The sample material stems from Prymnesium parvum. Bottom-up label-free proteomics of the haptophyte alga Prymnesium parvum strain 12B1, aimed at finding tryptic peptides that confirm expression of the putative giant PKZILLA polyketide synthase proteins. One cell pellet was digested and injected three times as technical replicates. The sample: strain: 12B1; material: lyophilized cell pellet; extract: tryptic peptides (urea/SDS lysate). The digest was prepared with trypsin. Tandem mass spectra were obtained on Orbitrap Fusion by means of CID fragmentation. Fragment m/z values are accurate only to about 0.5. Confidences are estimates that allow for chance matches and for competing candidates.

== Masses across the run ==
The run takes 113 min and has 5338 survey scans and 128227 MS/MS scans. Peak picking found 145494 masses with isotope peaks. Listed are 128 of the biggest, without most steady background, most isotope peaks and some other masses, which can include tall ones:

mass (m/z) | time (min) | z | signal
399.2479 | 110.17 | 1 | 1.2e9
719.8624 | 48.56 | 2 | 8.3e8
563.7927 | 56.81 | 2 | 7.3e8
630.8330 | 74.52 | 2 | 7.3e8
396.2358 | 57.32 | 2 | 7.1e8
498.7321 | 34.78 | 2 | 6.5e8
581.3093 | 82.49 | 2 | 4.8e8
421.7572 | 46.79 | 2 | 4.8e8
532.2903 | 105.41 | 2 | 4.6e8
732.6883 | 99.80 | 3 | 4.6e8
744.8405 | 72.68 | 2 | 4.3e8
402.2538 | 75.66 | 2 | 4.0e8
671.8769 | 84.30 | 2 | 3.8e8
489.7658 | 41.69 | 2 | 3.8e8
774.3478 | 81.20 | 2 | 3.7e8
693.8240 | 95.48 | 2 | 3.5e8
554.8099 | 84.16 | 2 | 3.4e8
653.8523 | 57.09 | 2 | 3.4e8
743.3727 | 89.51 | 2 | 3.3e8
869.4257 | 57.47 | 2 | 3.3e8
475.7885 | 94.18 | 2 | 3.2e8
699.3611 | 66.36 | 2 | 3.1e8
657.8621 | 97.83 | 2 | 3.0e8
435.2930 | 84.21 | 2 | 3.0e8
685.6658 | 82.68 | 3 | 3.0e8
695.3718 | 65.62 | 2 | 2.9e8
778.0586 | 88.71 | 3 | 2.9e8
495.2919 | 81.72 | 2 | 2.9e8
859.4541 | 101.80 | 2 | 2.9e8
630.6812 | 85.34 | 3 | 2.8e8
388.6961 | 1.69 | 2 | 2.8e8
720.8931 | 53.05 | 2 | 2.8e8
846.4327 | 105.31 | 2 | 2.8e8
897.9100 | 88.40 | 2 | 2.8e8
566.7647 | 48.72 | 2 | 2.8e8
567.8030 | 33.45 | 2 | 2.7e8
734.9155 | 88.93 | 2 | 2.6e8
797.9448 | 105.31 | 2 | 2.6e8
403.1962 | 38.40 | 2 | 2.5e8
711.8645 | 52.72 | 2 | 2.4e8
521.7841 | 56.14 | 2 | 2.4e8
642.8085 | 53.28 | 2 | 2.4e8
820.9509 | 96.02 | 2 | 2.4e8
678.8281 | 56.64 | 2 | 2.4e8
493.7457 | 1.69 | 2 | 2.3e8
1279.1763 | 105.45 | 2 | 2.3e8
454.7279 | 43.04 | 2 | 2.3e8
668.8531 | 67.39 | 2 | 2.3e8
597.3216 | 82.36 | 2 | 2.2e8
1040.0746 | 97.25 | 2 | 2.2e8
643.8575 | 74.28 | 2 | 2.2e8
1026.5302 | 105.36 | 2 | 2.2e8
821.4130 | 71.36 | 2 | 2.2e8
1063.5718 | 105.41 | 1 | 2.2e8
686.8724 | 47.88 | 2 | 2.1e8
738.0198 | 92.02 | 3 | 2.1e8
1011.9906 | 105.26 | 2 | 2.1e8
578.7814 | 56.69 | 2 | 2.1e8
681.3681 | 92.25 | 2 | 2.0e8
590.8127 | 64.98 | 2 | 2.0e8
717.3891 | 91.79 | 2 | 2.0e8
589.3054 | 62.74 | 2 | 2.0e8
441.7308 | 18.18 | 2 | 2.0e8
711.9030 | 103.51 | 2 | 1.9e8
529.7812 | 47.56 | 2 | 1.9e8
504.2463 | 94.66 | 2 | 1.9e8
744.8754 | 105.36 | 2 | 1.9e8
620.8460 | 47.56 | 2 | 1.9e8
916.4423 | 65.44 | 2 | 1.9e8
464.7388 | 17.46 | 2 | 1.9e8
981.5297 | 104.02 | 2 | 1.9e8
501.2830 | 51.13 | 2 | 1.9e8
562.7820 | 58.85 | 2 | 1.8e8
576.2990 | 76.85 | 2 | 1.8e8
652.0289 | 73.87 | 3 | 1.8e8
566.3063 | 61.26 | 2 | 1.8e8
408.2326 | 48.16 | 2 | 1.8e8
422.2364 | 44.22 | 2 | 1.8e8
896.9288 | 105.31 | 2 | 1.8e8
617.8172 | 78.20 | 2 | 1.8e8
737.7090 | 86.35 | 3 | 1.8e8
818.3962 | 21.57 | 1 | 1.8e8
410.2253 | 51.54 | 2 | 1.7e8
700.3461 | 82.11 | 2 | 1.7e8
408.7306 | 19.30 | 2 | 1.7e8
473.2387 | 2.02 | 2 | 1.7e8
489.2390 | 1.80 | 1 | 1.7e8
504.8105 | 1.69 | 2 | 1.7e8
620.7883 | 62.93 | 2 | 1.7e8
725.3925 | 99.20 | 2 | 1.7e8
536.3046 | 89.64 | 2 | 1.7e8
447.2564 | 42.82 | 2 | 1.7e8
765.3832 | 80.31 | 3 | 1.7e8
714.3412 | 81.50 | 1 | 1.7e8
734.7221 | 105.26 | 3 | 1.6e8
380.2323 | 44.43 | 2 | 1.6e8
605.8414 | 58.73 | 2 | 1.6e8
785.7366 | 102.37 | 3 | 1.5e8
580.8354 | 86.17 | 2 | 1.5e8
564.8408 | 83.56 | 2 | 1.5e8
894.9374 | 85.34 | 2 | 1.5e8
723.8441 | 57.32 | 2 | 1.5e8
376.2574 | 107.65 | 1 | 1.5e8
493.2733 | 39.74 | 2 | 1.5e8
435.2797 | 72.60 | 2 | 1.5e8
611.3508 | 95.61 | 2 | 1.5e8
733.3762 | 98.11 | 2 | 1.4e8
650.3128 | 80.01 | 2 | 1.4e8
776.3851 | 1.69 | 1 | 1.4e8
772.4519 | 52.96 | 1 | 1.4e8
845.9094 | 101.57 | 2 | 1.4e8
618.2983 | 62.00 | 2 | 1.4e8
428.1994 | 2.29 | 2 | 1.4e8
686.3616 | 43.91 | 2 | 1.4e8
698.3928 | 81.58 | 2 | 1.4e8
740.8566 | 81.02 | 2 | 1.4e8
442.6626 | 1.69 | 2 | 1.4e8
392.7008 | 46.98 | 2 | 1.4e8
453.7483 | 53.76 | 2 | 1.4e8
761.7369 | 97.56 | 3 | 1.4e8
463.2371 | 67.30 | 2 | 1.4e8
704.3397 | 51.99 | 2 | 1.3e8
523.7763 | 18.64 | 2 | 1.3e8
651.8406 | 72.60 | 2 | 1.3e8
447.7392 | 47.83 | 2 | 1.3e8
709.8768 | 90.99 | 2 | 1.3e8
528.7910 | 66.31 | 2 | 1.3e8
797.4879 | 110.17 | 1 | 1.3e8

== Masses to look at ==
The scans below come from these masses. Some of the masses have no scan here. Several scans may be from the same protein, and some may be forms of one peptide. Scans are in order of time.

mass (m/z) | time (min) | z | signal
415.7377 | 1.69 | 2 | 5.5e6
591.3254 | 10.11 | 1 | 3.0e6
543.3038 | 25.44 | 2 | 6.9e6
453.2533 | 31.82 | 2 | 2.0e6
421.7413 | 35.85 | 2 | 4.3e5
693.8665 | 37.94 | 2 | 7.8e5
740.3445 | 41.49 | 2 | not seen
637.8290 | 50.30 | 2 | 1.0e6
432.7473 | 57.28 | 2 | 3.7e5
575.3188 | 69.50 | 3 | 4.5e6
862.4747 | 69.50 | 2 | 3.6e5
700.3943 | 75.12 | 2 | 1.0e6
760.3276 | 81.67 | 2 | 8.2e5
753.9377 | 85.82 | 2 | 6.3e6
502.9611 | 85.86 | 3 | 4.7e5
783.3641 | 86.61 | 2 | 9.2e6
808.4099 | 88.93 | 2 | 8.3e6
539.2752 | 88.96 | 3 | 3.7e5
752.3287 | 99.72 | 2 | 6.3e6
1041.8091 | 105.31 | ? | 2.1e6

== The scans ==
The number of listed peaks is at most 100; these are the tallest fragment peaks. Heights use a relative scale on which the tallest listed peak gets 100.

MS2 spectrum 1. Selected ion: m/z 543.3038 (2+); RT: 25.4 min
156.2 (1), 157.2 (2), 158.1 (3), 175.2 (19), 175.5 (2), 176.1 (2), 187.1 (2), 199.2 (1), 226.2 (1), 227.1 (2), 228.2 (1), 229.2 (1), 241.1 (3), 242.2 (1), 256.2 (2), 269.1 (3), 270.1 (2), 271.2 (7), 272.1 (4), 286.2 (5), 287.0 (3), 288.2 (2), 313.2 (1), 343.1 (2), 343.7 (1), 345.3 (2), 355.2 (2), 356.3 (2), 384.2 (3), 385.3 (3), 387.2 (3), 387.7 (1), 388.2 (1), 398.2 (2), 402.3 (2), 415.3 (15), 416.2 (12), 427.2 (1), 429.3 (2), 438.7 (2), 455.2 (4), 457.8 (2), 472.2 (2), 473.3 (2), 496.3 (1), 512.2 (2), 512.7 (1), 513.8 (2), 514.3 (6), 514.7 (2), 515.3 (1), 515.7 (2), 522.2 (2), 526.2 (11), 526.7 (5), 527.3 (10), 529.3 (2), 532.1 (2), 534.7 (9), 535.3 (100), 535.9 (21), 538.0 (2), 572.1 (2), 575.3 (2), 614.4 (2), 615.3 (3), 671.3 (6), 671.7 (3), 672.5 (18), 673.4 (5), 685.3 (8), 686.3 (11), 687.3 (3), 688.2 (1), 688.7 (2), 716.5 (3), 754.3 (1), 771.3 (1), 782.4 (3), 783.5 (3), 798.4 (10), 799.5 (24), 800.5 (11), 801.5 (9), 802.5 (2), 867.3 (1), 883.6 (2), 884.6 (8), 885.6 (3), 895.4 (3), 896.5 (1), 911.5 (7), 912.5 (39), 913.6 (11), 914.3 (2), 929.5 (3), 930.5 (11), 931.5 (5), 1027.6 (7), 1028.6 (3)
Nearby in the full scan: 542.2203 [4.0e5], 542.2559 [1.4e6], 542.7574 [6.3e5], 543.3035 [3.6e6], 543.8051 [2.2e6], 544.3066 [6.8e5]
ID: REEQAALLR
Certainty: 0.99
Source protein: Enoyl reductase (ER) domain-containing protein (AB1Y20_017177, A0AB34ICU7)
What each peak is:
mz,ion
158.1,y1-NH3+
175.2,y1+
269.1,b2-NH3+
271.2,y2-NH3+
286.2,b2+
384.2,y3-NH3+
387.2,a3+
398.2,b3-NH3+
415.3,b3+
526.2,b4-NH3+
614.4,b5+
685.3,b6+
782.4,y7-H2O+
798.4,b7+
800.5,y7+
912.5,y8-NH3+
913.6,y8-NH3+ iso1
929.5,y8+

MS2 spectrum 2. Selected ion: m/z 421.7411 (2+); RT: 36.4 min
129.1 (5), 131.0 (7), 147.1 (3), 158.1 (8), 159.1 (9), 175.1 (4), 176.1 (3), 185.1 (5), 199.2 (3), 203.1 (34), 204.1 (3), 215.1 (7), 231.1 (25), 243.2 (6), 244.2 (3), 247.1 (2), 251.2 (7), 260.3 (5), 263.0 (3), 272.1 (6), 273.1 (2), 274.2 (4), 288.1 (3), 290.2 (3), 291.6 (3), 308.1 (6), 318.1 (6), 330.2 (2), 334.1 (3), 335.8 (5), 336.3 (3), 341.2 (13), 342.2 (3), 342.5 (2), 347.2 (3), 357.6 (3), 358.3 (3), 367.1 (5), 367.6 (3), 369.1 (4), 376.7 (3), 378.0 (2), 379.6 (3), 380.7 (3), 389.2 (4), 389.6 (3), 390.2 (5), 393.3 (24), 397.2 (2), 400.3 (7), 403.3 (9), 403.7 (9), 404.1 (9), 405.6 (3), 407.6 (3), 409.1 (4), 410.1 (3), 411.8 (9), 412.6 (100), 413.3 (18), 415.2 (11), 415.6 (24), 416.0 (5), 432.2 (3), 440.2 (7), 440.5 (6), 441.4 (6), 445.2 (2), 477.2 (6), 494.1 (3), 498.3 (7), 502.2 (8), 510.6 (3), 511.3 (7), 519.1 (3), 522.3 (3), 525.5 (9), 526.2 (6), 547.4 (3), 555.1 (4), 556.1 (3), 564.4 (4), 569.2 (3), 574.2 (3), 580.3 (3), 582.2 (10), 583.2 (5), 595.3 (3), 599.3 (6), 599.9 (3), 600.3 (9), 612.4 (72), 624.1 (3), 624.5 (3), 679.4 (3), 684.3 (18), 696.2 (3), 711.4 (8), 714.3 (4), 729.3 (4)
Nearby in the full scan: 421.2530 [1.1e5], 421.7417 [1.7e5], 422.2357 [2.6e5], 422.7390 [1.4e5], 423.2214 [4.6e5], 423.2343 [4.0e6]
ID: MVSALPPK
Certainty: 0.99
Source protein: Enoyl reductase (ER) domain-containing protein (AB1Y20_017177, A0AB34ICU7)
What each peak is:
mz,ion
129.1,y1-H2O+
147.1,y1+
203.1,a2+
231.1,b2+
318.1,b3+
341.2,y3+
389.2,b4+
412.6,parent-H2O++
502.2,b5+
525.5,y5+
599.3,b6+
612.4,y6+
711.4,y7+

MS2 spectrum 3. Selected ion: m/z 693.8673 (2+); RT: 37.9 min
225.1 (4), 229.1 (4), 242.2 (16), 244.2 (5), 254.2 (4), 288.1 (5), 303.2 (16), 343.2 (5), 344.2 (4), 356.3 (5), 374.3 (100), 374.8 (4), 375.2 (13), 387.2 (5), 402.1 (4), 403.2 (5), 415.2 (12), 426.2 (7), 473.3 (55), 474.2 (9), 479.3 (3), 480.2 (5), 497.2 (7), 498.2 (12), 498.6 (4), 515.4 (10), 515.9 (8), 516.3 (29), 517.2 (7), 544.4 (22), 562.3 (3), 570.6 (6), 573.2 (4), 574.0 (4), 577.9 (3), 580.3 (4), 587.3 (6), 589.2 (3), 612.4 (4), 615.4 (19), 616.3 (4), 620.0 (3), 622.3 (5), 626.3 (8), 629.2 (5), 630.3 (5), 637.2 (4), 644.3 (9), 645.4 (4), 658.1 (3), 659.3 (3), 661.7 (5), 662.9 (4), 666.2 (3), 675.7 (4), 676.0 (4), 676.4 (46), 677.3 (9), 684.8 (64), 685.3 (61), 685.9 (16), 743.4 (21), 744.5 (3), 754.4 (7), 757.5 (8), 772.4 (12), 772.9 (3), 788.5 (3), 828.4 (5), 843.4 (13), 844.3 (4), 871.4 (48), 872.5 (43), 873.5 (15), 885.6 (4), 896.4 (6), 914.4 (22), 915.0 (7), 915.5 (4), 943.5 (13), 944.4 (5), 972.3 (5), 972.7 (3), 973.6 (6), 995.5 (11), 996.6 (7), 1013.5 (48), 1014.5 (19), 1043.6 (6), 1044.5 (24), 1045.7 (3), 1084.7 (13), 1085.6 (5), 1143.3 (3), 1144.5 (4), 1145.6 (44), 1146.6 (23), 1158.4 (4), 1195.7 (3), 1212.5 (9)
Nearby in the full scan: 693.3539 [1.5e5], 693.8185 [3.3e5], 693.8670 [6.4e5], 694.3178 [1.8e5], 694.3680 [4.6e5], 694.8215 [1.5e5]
ID: LQTTAEQAAVAQR
Certainty: 0.99
Source protein: Uncharacterized protein (AB1Y20_021826, A0AB34JML6)
What each peak is:
mz,ion
225.1,b2-NH3+
242.2,b2+
303.2,y2+
343.2,b3+
356.3,y3-H2O+
374.3,y3+
426.2,b4-H2O+
473.3,y4+
474.2,y4+ iso1
497.2,b5-H2O+
498.2,b5-NH3+
515.4,b5+
544.4,y5+
615.4,y6+
626.3,b6-H2O+
644.3,b6+
645.4,b6+ iso1
684.8,parent-H2O++
743.4,y7+
744.5,y7+ iso1
754.4,b7-H2O+
772.4,b7+
843.4,b8+
844.3,b8+ iso1
872.5,y8+
873.5,y8+ iso1
914.4,b9+
943.5,y9+
944.4,y9+ iso1
995.5,b10-H2O+
1013.5,b10+
1014.5,b10+ iso1
1044.5,y10+
1045.7,y10+ iso1
1145.6,y11+
1146.6,y11+ iso1
1212.5,b12+

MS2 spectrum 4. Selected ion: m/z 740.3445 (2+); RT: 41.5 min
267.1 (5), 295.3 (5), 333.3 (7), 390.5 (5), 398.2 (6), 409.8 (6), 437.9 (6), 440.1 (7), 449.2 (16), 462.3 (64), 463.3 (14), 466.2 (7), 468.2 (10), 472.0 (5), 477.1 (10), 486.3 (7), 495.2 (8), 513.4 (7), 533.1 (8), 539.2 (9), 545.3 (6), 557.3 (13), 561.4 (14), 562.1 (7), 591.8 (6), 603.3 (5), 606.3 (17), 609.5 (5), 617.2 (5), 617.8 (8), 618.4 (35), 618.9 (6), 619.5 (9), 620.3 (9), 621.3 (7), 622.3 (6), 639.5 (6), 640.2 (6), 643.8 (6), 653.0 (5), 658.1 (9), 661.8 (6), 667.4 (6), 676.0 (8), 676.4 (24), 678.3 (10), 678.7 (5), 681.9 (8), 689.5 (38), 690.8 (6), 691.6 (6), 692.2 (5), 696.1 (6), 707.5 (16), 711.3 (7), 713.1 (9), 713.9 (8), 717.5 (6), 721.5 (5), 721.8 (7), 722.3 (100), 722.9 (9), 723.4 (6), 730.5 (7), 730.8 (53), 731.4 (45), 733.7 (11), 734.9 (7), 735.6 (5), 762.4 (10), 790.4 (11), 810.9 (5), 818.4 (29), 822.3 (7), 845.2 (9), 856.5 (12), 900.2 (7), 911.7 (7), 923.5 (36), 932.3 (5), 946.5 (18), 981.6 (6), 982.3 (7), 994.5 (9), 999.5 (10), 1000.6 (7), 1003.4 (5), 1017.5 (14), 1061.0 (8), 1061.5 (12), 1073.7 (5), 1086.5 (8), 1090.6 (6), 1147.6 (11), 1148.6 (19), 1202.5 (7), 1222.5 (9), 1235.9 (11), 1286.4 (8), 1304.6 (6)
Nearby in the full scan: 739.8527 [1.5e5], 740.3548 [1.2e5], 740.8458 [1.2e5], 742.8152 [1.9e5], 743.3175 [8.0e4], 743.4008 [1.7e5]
ID: ASVDLATSEESGSAR
Certainty: 0.99
Source protein: Uncharacterized protein (AB1Y20_021826, A0AB34JML6)
What each peak is:
mz,ion
333.3,y3+
462.3,y9++
486.3,b5+
557.3,b6+
606.3,y6+
731.4,parent-H2O++
856.5,b9-H2O+
923.5,y9+
994.5,y10+
1147.6,b12+
1222.5,y12+
1304.6,y13-NH3+

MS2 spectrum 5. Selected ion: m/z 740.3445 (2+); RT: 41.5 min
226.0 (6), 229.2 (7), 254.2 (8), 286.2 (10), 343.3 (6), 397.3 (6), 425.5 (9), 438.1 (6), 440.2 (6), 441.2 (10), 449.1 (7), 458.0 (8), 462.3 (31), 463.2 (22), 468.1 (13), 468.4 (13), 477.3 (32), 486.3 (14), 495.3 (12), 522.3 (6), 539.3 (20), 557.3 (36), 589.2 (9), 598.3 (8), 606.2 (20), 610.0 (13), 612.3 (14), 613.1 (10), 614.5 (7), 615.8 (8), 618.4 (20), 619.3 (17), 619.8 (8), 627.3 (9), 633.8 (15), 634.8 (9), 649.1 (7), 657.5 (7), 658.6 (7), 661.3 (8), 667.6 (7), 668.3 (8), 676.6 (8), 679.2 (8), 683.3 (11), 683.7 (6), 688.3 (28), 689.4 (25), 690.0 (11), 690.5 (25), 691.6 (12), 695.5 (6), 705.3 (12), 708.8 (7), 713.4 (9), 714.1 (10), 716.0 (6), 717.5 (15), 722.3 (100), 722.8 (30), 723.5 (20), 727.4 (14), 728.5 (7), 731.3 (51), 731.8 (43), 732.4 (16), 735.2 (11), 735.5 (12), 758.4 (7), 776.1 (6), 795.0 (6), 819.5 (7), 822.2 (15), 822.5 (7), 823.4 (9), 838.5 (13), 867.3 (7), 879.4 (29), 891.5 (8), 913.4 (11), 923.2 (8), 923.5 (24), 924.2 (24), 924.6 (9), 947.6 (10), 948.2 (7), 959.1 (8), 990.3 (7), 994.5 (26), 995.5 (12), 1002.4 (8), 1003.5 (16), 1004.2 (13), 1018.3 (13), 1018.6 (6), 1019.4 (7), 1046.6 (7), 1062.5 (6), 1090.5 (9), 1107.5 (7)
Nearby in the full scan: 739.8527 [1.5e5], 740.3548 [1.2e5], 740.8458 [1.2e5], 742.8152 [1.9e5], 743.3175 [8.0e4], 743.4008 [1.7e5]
The same precursor as scan 4 and at about the same time. The peaks in common include scan 4's b5+, b6+, y6+, y9+, y9++ and y10+.
ID: ASVDLATSEESGSAR
Certainty: 0.99
Source protein: Uncharacterized protein (AB1Y20_021826, A0AB34JML6)
What each peak is:
mz,ion
229.2,y2-NH3+
462.3,y9++
468.4,b5-H2O+
477.3,y5+
486.3,b5+
539.3,b6-H2O+
557.3,b6+
606.2,y6+
661.3,y13++
727.4,b8-H2O+
728.5,b8-H2O+ iso1
731.3,parent-H2O++
735.5,y7+
822.5,y8+
923.5,y9+
994.5,y10+
995.5,y10+ iso1
1003.5,b10+
1062.5,a11+
1090.5,b11+
1107.5,y11+

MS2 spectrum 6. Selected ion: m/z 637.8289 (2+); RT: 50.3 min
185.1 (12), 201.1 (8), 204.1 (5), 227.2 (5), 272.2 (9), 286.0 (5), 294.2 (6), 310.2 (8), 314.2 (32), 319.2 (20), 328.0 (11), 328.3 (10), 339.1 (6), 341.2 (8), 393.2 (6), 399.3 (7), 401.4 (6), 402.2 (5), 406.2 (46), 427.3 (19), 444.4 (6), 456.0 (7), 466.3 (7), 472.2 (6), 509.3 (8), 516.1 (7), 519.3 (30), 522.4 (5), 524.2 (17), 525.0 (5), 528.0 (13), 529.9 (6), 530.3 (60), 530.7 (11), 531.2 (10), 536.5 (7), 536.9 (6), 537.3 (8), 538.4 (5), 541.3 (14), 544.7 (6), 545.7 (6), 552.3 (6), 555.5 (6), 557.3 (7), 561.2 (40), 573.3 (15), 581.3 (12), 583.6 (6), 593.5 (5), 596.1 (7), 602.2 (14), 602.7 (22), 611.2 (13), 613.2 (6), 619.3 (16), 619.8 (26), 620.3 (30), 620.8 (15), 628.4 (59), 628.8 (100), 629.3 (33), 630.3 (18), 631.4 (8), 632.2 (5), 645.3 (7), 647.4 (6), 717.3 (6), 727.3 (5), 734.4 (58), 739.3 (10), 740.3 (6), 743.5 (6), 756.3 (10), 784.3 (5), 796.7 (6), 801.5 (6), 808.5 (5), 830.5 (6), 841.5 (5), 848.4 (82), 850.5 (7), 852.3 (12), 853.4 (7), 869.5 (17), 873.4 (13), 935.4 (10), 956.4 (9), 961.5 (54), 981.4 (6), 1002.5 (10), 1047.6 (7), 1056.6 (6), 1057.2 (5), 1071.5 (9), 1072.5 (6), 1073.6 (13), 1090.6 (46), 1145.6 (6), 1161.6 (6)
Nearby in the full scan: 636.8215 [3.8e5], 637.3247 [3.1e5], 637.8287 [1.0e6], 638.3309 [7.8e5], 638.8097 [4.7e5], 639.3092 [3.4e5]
ID: IAELNSQLSDGK
Certainty: 0.99
Source protein: Uncharacterized protein (AB1Y20_021826, A0AB34JML6)
What each peak is:
mz,ion
185.1,b2+
204.1,y2+
314.2,b3+
319.2,y3+
399.3,a4+
406.2,y4+
427.3,b4+
519.3,y5+
524.2,b5-NH3+
541.3,b5+
581.3,y11++
611.2,b6-NH3+
628.4,b6+
628.8,parent-H2O++
647.4,y6+
734.4,y7+
739.3,b7-NH3+
740.3,b7-NH3+ iso1
756.3,b7+
830.5,y8-H2O+
841.5,a8+
848.4,y8+
869.5,b8+
956.4,b9+
961.5,y9+
1071.5,b10+
1073.6,y10-NH3+
1090.6,y10+
1161.6,y11+

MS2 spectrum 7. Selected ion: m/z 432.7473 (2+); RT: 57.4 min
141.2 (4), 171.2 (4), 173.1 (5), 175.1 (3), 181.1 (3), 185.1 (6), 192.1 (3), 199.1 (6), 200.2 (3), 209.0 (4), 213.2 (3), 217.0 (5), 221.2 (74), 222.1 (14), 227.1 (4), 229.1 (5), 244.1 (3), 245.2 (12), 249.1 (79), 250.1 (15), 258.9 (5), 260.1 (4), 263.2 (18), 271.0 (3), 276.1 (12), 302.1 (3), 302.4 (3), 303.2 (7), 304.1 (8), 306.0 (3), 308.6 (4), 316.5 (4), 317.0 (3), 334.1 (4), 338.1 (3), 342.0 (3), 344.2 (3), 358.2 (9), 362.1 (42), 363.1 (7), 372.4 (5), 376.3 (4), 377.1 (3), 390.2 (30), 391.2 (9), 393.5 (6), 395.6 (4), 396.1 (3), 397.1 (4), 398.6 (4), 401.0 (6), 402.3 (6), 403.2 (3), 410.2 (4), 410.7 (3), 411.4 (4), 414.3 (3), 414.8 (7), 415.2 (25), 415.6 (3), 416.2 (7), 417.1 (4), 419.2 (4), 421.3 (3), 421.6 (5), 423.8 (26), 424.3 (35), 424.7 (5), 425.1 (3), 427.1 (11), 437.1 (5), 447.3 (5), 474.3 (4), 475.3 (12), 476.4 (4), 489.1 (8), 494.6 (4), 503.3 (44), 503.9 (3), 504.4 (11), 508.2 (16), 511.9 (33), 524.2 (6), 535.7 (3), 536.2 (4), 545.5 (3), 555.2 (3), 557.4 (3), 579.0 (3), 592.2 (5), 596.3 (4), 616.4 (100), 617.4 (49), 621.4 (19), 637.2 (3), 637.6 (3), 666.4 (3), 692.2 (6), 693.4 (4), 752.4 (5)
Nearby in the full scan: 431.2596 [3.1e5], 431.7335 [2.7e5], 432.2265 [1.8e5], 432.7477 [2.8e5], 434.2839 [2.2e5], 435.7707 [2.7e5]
ID: TFLLSQR
Certainty: 0.98
Source protein: Uncharacterized protein (AB1Y20_021826, A0AB34JML6)
What each peak is:
mz,ion
175.1,y1+
221.2,a2+
249.1,b2+
303.2,y2+
344.2,b3-H2O+
362.1,b3+
363.1,b3+ iso1
390.2,y3+
391.2,y3+ iso1
423.8,parent-H2O++
475.3,b4+
476.4,b4+ iso1
503.3,y4+
616.4,y5+
617.4,y5+ iso1

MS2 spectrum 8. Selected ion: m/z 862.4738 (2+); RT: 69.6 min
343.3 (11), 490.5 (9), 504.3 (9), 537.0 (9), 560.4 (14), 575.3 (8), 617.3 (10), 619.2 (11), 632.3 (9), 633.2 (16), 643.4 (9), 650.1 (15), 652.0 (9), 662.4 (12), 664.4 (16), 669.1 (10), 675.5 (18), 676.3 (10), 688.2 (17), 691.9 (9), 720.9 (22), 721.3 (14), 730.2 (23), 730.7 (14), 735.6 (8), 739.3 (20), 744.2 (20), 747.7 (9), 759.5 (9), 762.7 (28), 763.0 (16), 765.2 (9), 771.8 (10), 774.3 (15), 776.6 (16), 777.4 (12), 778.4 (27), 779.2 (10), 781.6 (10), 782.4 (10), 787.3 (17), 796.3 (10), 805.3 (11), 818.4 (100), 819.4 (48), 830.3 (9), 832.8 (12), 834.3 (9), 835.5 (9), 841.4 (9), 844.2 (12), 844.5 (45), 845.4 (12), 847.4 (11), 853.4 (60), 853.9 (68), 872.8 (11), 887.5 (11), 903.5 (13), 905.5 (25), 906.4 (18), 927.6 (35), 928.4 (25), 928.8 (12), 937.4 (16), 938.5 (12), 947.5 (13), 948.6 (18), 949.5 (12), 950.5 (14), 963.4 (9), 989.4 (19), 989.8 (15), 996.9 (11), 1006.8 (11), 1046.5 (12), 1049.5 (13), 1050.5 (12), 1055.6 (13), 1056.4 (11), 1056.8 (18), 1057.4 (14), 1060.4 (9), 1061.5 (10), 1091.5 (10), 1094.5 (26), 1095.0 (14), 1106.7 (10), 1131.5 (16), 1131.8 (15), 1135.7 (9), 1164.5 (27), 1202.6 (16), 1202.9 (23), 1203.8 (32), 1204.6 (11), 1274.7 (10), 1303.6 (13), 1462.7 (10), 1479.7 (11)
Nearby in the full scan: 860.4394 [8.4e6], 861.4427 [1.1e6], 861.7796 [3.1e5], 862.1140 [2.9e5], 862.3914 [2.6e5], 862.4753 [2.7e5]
ID: AIVHTAAASQVGQMLVK
Certainty: 0.99
Source protein: Enoyl reductase (ER) domain-containing protein (AB1Y20_017177, A0AB34ICU7)
What each peak is:
mz,ion
490.5,y4+
504.3,b5-H2O+
575.3,b6-H2O+
664.4,b7+
675.5,y6+
676.3,y6+ iso1
735.6,b8+
853.9,parent-H2O++
950.5,b10+
989.4,y9+
1106.7,b12+
1131.8,y11+
1202.9,y12+
1303.6,y13+

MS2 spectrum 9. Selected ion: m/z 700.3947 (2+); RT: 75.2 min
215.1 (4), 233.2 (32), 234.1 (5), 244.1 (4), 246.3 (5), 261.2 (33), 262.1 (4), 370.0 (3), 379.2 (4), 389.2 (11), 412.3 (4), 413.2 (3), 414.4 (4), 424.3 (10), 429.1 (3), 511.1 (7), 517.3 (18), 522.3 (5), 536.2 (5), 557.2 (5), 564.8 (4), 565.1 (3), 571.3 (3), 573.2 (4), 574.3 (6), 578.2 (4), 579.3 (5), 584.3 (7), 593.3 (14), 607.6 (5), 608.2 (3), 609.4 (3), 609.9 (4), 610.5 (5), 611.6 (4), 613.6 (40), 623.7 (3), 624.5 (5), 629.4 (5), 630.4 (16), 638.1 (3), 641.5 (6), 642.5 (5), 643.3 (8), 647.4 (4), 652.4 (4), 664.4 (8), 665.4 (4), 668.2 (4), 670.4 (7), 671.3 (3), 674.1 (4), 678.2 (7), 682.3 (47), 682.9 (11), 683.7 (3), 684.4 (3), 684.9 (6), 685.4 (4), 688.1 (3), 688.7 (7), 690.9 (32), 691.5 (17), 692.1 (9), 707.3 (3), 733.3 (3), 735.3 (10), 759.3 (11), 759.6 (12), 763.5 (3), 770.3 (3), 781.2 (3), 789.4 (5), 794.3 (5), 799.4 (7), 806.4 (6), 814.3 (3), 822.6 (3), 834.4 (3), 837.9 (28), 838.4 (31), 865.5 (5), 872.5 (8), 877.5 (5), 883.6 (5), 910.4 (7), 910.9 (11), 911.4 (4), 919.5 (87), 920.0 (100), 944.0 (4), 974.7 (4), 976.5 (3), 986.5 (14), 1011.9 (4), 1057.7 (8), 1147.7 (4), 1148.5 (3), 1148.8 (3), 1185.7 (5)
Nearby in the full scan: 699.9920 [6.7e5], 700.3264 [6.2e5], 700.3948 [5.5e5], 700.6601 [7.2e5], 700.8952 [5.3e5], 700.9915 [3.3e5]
ID: LTQANLEIQTLR
Certainty: 0.99
Source protein: Uncharacterized protein (AB1Y20_021826, A0AB34JML6)
What each peak is:
mz,ion
215.1,b2+
389.2,y3+
511.1,b5-NH3+
517.3,y4+
593.3,y10++
630.4,y5+
641.5,b6+
690.9,parent-H2O++
759.3,y6+
770.3,b7+
865.5,b8-H2O+
872.5,y7+
883.6,b8+
986.5,y8+
1057.7,y9+

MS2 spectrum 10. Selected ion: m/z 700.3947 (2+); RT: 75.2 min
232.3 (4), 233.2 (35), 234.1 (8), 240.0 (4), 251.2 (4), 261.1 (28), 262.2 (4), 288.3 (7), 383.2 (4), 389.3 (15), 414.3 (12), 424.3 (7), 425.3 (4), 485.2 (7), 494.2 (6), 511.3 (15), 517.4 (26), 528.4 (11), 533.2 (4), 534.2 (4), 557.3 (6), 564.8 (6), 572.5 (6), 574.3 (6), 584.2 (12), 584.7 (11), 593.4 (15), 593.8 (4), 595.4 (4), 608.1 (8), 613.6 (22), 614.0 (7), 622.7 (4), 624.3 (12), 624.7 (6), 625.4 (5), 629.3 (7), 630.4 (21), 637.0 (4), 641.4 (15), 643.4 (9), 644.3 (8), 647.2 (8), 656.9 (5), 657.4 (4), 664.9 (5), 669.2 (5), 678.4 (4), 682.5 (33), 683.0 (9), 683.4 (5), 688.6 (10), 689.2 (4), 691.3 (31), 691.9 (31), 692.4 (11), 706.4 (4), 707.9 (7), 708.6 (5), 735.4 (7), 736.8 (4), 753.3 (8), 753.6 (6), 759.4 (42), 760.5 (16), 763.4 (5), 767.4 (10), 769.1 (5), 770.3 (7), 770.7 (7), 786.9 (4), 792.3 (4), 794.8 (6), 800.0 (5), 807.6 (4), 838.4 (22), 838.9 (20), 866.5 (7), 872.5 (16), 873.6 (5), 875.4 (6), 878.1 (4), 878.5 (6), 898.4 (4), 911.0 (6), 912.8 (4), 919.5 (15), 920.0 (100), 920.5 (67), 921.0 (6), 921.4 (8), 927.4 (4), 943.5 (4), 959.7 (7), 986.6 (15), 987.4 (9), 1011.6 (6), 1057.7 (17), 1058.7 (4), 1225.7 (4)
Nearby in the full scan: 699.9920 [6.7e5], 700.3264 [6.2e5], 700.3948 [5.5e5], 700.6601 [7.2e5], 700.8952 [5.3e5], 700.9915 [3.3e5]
The same precursor as scan 9 and at about the same time. Shared peaks include that scan's y3+, y4+, y5+, y6+, y7+, y8+, y9+ and y10++.
ID: LTQANLEIQTLR
Certainty: 0.99
Source protein: Uncharacterized protein (AB1Y20_021826, A0AB34JML6)
What each peak is:
mz,ion
288.3,y2+
389.3,y3+
414.3,b4+
511.3,b5-NH3+
517.4,y4+
528.4,b5+
593.4,y10++
624.3,b6-NH3+
630.4,y5+
641.4,b6+
691.3,parent-H2O++
759.4,y6+
760.5,y6+ iso1
866.5,b8-NH3+
872.5,y7+
873.6,y7+ iso1
986.6,y8+
1011.6,b9+
1057.7,y9+
1058.7,y9+ iso1
1225.7,b11+

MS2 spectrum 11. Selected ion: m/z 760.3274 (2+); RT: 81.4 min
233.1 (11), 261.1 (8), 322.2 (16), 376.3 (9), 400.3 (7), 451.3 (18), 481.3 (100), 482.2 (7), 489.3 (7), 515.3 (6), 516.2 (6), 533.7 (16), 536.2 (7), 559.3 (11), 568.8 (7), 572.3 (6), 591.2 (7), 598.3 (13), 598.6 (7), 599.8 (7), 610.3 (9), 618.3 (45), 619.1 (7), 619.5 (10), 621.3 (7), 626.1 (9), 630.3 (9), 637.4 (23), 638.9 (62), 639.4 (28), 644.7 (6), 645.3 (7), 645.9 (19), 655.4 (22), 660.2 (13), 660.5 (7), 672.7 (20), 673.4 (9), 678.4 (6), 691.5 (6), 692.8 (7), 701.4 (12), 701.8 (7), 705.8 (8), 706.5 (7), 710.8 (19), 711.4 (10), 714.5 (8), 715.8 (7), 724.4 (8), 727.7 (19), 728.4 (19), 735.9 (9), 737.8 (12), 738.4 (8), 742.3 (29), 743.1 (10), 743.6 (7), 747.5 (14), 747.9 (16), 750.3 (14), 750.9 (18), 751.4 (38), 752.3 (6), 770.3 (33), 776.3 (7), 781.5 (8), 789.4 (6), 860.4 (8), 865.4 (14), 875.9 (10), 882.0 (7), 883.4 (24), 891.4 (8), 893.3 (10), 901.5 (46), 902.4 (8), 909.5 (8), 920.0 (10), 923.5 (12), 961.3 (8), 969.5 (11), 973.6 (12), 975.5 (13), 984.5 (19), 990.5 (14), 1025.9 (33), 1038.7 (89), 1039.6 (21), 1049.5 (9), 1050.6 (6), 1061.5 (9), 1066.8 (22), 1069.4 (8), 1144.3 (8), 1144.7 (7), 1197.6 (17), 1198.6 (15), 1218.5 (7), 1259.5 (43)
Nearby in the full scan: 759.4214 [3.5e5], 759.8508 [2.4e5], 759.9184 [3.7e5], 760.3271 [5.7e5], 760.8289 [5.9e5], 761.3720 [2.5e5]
ID: FIDC(+57.02)TLDGM(+15.99)FER
Certainty: 0.99
Source protein: Enoyl reductase (ER) domain-containing protein (AB1Y20_017177, A0AB34ICU7)
What each peak is:
mz,ion
233.1,a2+
261.1,b2+
376.3,b3+
451.3,y3+
536.2,b4+
598.3,y4+
630.3,y10++
637.4,b5+
655.4,y5+
750.3,b6+
751.4,parent-H2O++
770.3,y6+
865.4,b7+ or y7-H2O+
883.4,y7+
984.5,y8+
1069.4,b9+
1259.5,y10+

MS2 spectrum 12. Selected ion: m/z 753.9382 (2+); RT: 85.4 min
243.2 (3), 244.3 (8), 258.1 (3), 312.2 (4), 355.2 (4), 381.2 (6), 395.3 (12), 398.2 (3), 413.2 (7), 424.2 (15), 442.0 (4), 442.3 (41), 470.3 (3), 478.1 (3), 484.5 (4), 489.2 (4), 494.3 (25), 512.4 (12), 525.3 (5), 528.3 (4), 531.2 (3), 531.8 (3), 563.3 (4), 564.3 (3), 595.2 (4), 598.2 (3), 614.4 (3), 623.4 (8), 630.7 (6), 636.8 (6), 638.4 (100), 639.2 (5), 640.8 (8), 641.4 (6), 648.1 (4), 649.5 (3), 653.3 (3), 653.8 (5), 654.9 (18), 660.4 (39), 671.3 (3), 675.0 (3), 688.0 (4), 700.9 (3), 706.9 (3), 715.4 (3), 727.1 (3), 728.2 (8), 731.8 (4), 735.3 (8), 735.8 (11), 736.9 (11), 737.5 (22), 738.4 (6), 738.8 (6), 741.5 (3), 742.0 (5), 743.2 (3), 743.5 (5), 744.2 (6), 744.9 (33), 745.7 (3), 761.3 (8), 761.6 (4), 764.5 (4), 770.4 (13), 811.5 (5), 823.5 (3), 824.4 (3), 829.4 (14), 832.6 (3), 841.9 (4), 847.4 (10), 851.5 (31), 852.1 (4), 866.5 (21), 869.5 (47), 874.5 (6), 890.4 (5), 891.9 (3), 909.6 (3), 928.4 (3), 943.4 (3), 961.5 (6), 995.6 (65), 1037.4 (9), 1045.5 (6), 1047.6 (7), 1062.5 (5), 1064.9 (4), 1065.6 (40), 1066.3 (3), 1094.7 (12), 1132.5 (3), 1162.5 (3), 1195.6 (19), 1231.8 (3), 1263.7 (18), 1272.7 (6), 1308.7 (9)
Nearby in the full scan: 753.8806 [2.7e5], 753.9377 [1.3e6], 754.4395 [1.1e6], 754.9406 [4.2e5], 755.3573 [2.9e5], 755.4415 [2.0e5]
ID: VVLTVEEVPVPTPK
Certainty: 0.99
Source protein: Enoyl reductase (ER) domain-containing protein (AB1Y20_017177, A0AB34ICU7)
What each peak is:
mz,ion
244.3,y2+
312.2,b3+
395.3,b4-H2O+
413.2,b4+
424.2,y4-H2O+
442.3,y4+
494.3,b5-H2O+
512.4,b5+
623.4,b6-H2O+
638.4,y6+
641.4,b6+
654.9,y12++
737.5,y7+
738.4,y7+ iso1
744.9,parent-H2O++
770.4,b7+
851.5,b8-H2O+
866.5,y8+
869.5,b8+
995.6,y9+
1047.6,b10-H2O+
1065.6,b10+
1094.7,y10+
1195.6,y11+
1263.7,b12+
1308.7,y12+

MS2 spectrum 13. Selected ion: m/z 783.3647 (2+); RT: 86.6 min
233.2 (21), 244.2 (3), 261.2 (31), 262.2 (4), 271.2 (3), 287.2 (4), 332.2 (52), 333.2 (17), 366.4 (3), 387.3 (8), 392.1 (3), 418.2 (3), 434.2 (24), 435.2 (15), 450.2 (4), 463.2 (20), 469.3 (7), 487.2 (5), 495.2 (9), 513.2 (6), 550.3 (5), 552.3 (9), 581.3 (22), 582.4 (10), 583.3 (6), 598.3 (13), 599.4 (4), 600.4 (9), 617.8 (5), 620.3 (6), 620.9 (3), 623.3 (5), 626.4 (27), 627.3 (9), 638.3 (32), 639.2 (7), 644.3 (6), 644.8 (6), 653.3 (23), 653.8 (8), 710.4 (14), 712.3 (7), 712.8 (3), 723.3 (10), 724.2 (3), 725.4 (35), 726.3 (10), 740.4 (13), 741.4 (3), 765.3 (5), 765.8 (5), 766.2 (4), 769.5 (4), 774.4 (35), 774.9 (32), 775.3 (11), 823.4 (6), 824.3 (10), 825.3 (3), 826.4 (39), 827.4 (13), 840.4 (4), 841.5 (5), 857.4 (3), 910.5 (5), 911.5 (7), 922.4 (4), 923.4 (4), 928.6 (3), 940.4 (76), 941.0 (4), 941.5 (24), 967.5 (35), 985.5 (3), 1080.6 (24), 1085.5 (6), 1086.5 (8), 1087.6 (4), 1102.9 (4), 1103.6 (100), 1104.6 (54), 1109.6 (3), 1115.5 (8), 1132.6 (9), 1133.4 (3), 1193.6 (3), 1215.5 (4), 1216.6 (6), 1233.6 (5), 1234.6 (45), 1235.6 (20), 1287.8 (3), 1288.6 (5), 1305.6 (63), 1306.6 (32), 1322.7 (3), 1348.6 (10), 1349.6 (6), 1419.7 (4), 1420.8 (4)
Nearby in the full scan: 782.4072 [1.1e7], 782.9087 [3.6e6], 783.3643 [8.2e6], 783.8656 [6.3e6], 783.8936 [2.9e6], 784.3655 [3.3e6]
ID: FLAMYNTSGFTDAK
Certainty: 0.99
Source protein: Enoyl reductase (ER) domain-containing protein (AB1Y20_017177, A0AB34ICU7)
What each peak is:
mz,ion
233.2,a2+
261.2,b2+
332.2,b3+
333.2,y3+
434.2,y4+
463.2,b4+
552.3,y10++
581.3,y5+
582.4,y5+ iso1
598.3,a5+
617.8,y11++
620.3,y6-H2O+
626.4,b5+
627.3,b5+ iso1
638.3,y6+
639.2,y6+ iso1
653.3,y12++
723.3,b6-NH3+
724.2,b6-NH3+ iso1
725.4,y7+
726.3,y7+ iso1
740.4,b6+
741.4,b6+ iso1
774.4,parent-H2O++
823.4,b7-H2O+
824.3,b7-NH3+
825.3,b7-NH3+ iso1
826.4,y8+
827.4,y8+ iso1
841.5,b7+
910.5,b8-H2O+
911.5,b8-NH3+
922.4,y9-H2O+
923.4,y9-NH3+
940.4,y9+
967.5,b9-H2O+
985.5,b9+
1085.5,y10-H2O+
1086.5,y10-NH3+
1087.6,y10-NH3+ iso1
1103.6,y10+
1104.6,y10+ iso1
1115.5,b10-NH3+
1132.6,b10+
1133.4,b10+ iso1
1215.5,b11-H2O+
1233.6,b11+
1234.6,y11+
1235.6,y11+ iso1
1288.6,y12-NH3+
1305.6,y12+
1306.6,y12+ iso1
1348.6,b12+
1349.6,b12+ iso1
1419.7,b13+
1420.8,b13+ iso1

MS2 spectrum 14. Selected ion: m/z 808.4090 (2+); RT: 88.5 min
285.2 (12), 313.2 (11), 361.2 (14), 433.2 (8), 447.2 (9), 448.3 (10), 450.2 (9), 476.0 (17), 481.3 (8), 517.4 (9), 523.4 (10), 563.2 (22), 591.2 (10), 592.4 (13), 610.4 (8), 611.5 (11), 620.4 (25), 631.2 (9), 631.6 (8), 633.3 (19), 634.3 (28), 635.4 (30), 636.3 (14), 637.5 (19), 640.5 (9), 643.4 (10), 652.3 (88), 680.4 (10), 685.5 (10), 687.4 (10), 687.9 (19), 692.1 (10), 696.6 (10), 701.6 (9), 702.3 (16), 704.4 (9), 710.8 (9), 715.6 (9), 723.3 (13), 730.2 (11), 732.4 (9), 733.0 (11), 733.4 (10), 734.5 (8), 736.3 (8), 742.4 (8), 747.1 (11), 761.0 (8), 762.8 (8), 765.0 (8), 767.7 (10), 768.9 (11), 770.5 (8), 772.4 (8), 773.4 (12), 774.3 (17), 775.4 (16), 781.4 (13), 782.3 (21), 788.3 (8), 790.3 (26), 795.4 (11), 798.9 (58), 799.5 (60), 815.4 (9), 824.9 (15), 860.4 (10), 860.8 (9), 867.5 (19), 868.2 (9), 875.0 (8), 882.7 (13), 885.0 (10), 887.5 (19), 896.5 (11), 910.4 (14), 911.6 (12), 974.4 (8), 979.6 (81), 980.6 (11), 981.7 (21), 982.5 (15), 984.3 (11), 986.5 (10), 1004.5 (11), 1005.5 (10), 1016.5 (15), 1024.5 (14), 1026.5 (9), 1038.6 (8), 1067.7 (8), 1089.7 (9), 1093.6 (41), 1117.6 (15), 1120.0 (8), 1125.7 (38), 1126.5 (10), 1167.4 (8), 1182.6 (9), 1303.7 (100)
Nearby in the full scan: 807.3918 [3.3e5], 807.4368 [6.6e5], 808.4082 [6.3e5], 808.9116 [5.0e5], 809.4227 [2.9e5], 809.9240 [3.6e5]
ID: VAAAPINPSDYGVWR
Certainty: 0.99
Source protein: Enoyl reductase (ER) domain-containing protein (AB1Y20_017177, A0AB34ICU7)
What each peak is:
mz,ion
285.2,a4+
313.2,b4+
361.2,y2+
517.4,y4+
523.4,b6+
620.4,b7-NH3+
637.5,b7+
652.3,y11++
680.4,y5+
795.4,y6+
799.5,parent-H2O++
882.7,y7+
979.6,y8+
980.6,y8+ iso1
1093.6,y9+
1303.7,y11+

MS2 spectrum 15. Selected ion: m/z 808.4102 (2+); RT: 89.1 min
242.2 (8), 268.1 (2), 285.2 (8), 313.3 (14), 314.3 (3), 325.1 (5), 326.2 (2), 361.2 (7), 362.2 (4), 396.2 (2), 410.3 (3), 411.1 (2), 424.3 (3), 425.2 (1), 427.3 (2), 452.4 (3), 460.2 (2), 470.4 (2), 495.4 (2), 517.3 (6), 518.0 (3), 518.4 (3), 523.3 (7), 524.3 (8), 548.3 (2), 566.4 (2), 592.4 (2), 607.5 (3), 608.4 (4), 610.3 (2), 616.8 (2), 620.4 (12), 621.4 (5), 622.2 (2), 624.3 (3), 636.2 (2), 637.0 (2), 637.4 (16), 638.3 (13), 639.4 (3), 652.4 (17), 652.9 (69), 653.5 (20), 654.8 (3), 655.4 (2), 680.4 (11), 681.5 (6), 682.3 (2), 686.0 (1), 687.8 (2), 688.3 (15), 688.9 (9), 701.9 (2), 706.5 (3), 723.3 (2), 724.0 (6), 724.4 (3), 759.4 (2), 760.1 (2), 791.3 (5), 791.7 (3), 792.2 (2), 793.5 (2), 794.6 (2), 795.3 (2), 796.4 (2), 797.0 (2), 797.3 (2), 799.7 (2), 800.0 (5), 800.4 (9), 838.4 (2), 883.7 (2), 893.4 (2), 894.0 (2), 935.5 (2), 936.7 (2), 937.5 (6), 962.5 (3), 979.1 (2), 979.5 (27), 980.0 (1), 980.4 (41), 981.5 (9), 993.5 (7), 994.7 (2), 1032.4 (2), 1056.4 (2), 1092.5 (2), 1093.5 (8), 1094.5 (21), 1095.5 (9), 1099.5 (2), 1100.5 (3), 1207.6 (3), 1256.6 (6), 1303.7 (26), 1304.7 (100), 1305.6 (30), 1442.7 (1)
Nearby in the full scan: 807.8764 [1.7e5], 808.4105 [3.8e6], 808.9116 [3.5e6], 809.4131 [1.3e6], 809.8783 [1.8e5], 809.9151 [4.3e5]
The same precursor as scan 14. The peaks in common include that scan's y2+, y4+, y5+, y6+, y8+, y9+, y11+ and y11++.
ID: VAAAPINPSDYGVWR
Certainty: 0.99
Source protein: Enoyl reductase (ER) domain-containing protein (AB1Y20_017177, A0AB34ICU7)
What each peak is:
mz,ion
242.2,b3+
285.2,a4+
313.3,b4+
361.2,y2+
410.3,b5+
495.4,a6+
517.3,y4+
523.3,b6+
620.4,b7-NH3+
621.4,b7-NH3+ iso1
637.4,b7+
652.4,y11++
680.4,y5+
681.5,y5+ iso1
688.3,y12++
706.5,a8+
793.5,a9+
795.3,y6+
962.5,y8-NH3+
979.5,y8+
1093.5,y9+
1099.5,b11+
1303.7,y11+

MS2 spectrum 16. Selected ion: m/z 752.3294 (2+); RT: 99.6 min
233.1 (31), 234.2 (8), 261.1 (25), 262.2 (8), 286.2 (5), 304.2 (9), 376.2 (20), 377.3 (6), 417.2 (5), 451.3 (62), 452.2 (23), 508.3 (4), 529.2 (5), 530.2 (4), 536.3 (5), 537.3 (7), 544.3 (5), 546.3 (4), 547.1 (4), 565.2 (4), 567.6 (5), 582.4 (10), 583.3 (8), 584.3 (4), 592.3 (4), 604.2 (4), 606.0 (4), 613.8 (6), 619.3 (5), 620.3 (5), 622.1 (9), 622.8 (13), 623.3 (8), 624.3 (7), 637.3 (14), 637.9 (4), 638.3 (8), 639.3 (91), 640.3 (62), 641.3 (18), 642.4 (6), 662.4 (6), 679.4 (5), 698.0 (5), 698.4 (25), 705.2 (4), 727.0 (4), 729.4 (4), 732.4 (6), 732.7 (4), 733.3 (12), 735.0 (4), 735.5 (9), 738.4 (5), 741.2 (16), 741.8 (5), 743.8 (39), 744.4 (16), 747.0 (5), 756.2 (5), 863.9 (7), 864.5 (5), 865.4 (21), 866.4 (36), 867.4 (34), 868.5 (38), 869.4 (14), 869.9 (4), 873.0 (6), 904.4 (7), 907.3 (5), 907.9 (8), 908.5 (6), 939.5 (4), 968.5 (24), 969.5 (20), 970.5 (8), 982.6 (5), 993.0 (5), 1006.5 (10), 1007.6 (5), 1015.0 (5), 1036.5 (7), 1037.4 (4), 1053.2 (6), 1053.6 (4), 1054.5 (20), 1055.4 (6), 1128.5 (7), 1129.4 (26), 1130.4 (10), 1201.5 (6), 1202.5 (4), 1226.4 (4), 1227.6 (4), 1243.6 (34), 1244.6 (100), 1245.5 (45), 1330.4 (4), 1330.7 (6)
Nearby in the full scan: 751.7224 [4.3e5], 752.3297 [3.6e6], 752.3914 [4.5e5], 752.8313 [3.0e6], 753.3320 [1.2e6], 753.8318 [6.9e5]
Against scan 11, the neutral mass is about 16.00 Da lighter. The peaks in common include that scan's b2+, b3+, b4+, b5+ and y3+. Moved by the same mass: scan 11's b9+ to 1053.6, y4+ to 582.4, y5+ to 639.3, y7+ to 867.4, y8+ to 968.5.
ID: FIDC(+57.02)TLDGMFER
Certainty: 0.99
Source protein: Enoyl reductase (ER) domain-containing protein (AB1Y20_017177, A0AB34ICU7)
What each peak is:
mz,ion
233.1,a2+
261.1,b2+
286.2,y2-H2O+
304.2,y2+
376.2,b3+
377.3,b3+ iso1
451.3,y3+
452.2,y3+ iso1
508.3,a4+
536.3,b4+
582.4,y4+
619.3,b5-H2O+
637.3,b5+
639.3,y5+
732.4,b6-H2O+
743.8,parent-H2O++
865.4,b7+
867.4,y7+
904.4,b8-H2O+
968.5,y8+
1053.6,b9+
1128.5,y9+
1243.6,y10+

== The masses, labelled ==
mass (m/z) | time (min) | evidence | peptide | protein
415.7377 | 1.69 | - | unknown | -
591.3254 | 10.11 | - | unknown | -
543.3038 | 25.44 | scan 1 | REEQAALLR | Enoyl reductase (ER) domain-containing protein (A0AB34ICU7)
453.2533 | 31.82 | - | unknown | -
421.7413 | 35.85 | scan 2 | MVSALPPK | Enoyl reductase (ER) domain-containing protein (A0AB34ICU7)
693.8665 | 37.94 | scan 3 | LQTTAEQAAVAQR | Uncharacterized protein (A0AB34JML6)
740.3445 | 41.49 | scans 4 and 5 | ASVDLATSEESGSAR | Uncharacterized protein (A0AB34JML6)
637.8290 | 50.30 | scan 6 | IAELNSQLSDGK | Uncharacterized protein (A0AB34JML6)
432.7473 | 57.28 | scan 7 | TFLLSQR | Uncharacterized protein (A0AB34JML6)
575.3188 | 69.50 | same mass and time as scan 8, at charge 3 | AIVHTAAASQVGQMLVK | Enoyl reductase (ER) domain-containing protein (A0AB34ICU7)
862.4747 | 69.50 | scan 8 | AIVHTAAASQVGQMLVK | Enoyl reductase (ER) domain-containing protein (A0AB34ICU7)
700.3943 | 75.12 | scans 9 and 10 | LTQANLEIQTLR | Uncharacterized protein (A0AB34JML6)
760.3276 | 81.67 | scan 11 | FIDC(+57.02)TLDGM(+15.99)FER | Enoyl reductase (ER) domain-containing protein (A0AB34ICU7)
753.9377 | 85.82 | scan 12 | VVLTVEEVPVPTPK | Enoyl reductase (ER) domain-containing protein (A0AB34ICU7)
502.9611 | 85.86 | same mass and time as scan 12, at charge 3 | VVLTVEEVPVPTPK | Enoyl reductase (ER) domain-containing protein (A0AB34ICU7)
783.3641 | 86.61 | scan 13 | FLAMYNTSGFTDAK | Enoyl reductase (ER) domain-containing protein (A0AB34ICU7)
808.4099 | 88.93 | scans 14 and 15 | VAAAPINPSDYGVWR | Enoyl reductase (ER) domain-containing protein (A0AB34ICU7)
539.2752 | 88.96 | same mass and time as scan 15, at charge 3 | VAAAPINPSDYGVWR | Enoyl reductase (ER) domain-containing protein (A0AB34ICU7)
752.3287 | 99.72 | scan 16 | FIDC(+57.02)TLDGMFER | Enoyl reductase (ER) domain-containing protein (A0AB34ICU7)
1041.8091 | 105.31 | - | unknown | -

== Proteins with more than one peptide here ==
- Scans 1, 2, 8, 11, 12, 13, 14, 15 and 16: 7 peptides of Enoyl reductase (ER) domain-containing protein (AB1Y20_017177, A0AB34ICU7). These scans cover residues 23-36, 44-58, 155-171, 186-194, 237-244 and 315-340 of its 346 residues.
- Scans 3, 4, 5, 6, 7, 9 and 10: 5 peptides of Uncharacterized protein (AB1Y20_021826, A0AB34JML6). These scans cover residues 60-71, 353-364, 381-393 and 412-433 of its 492 residues.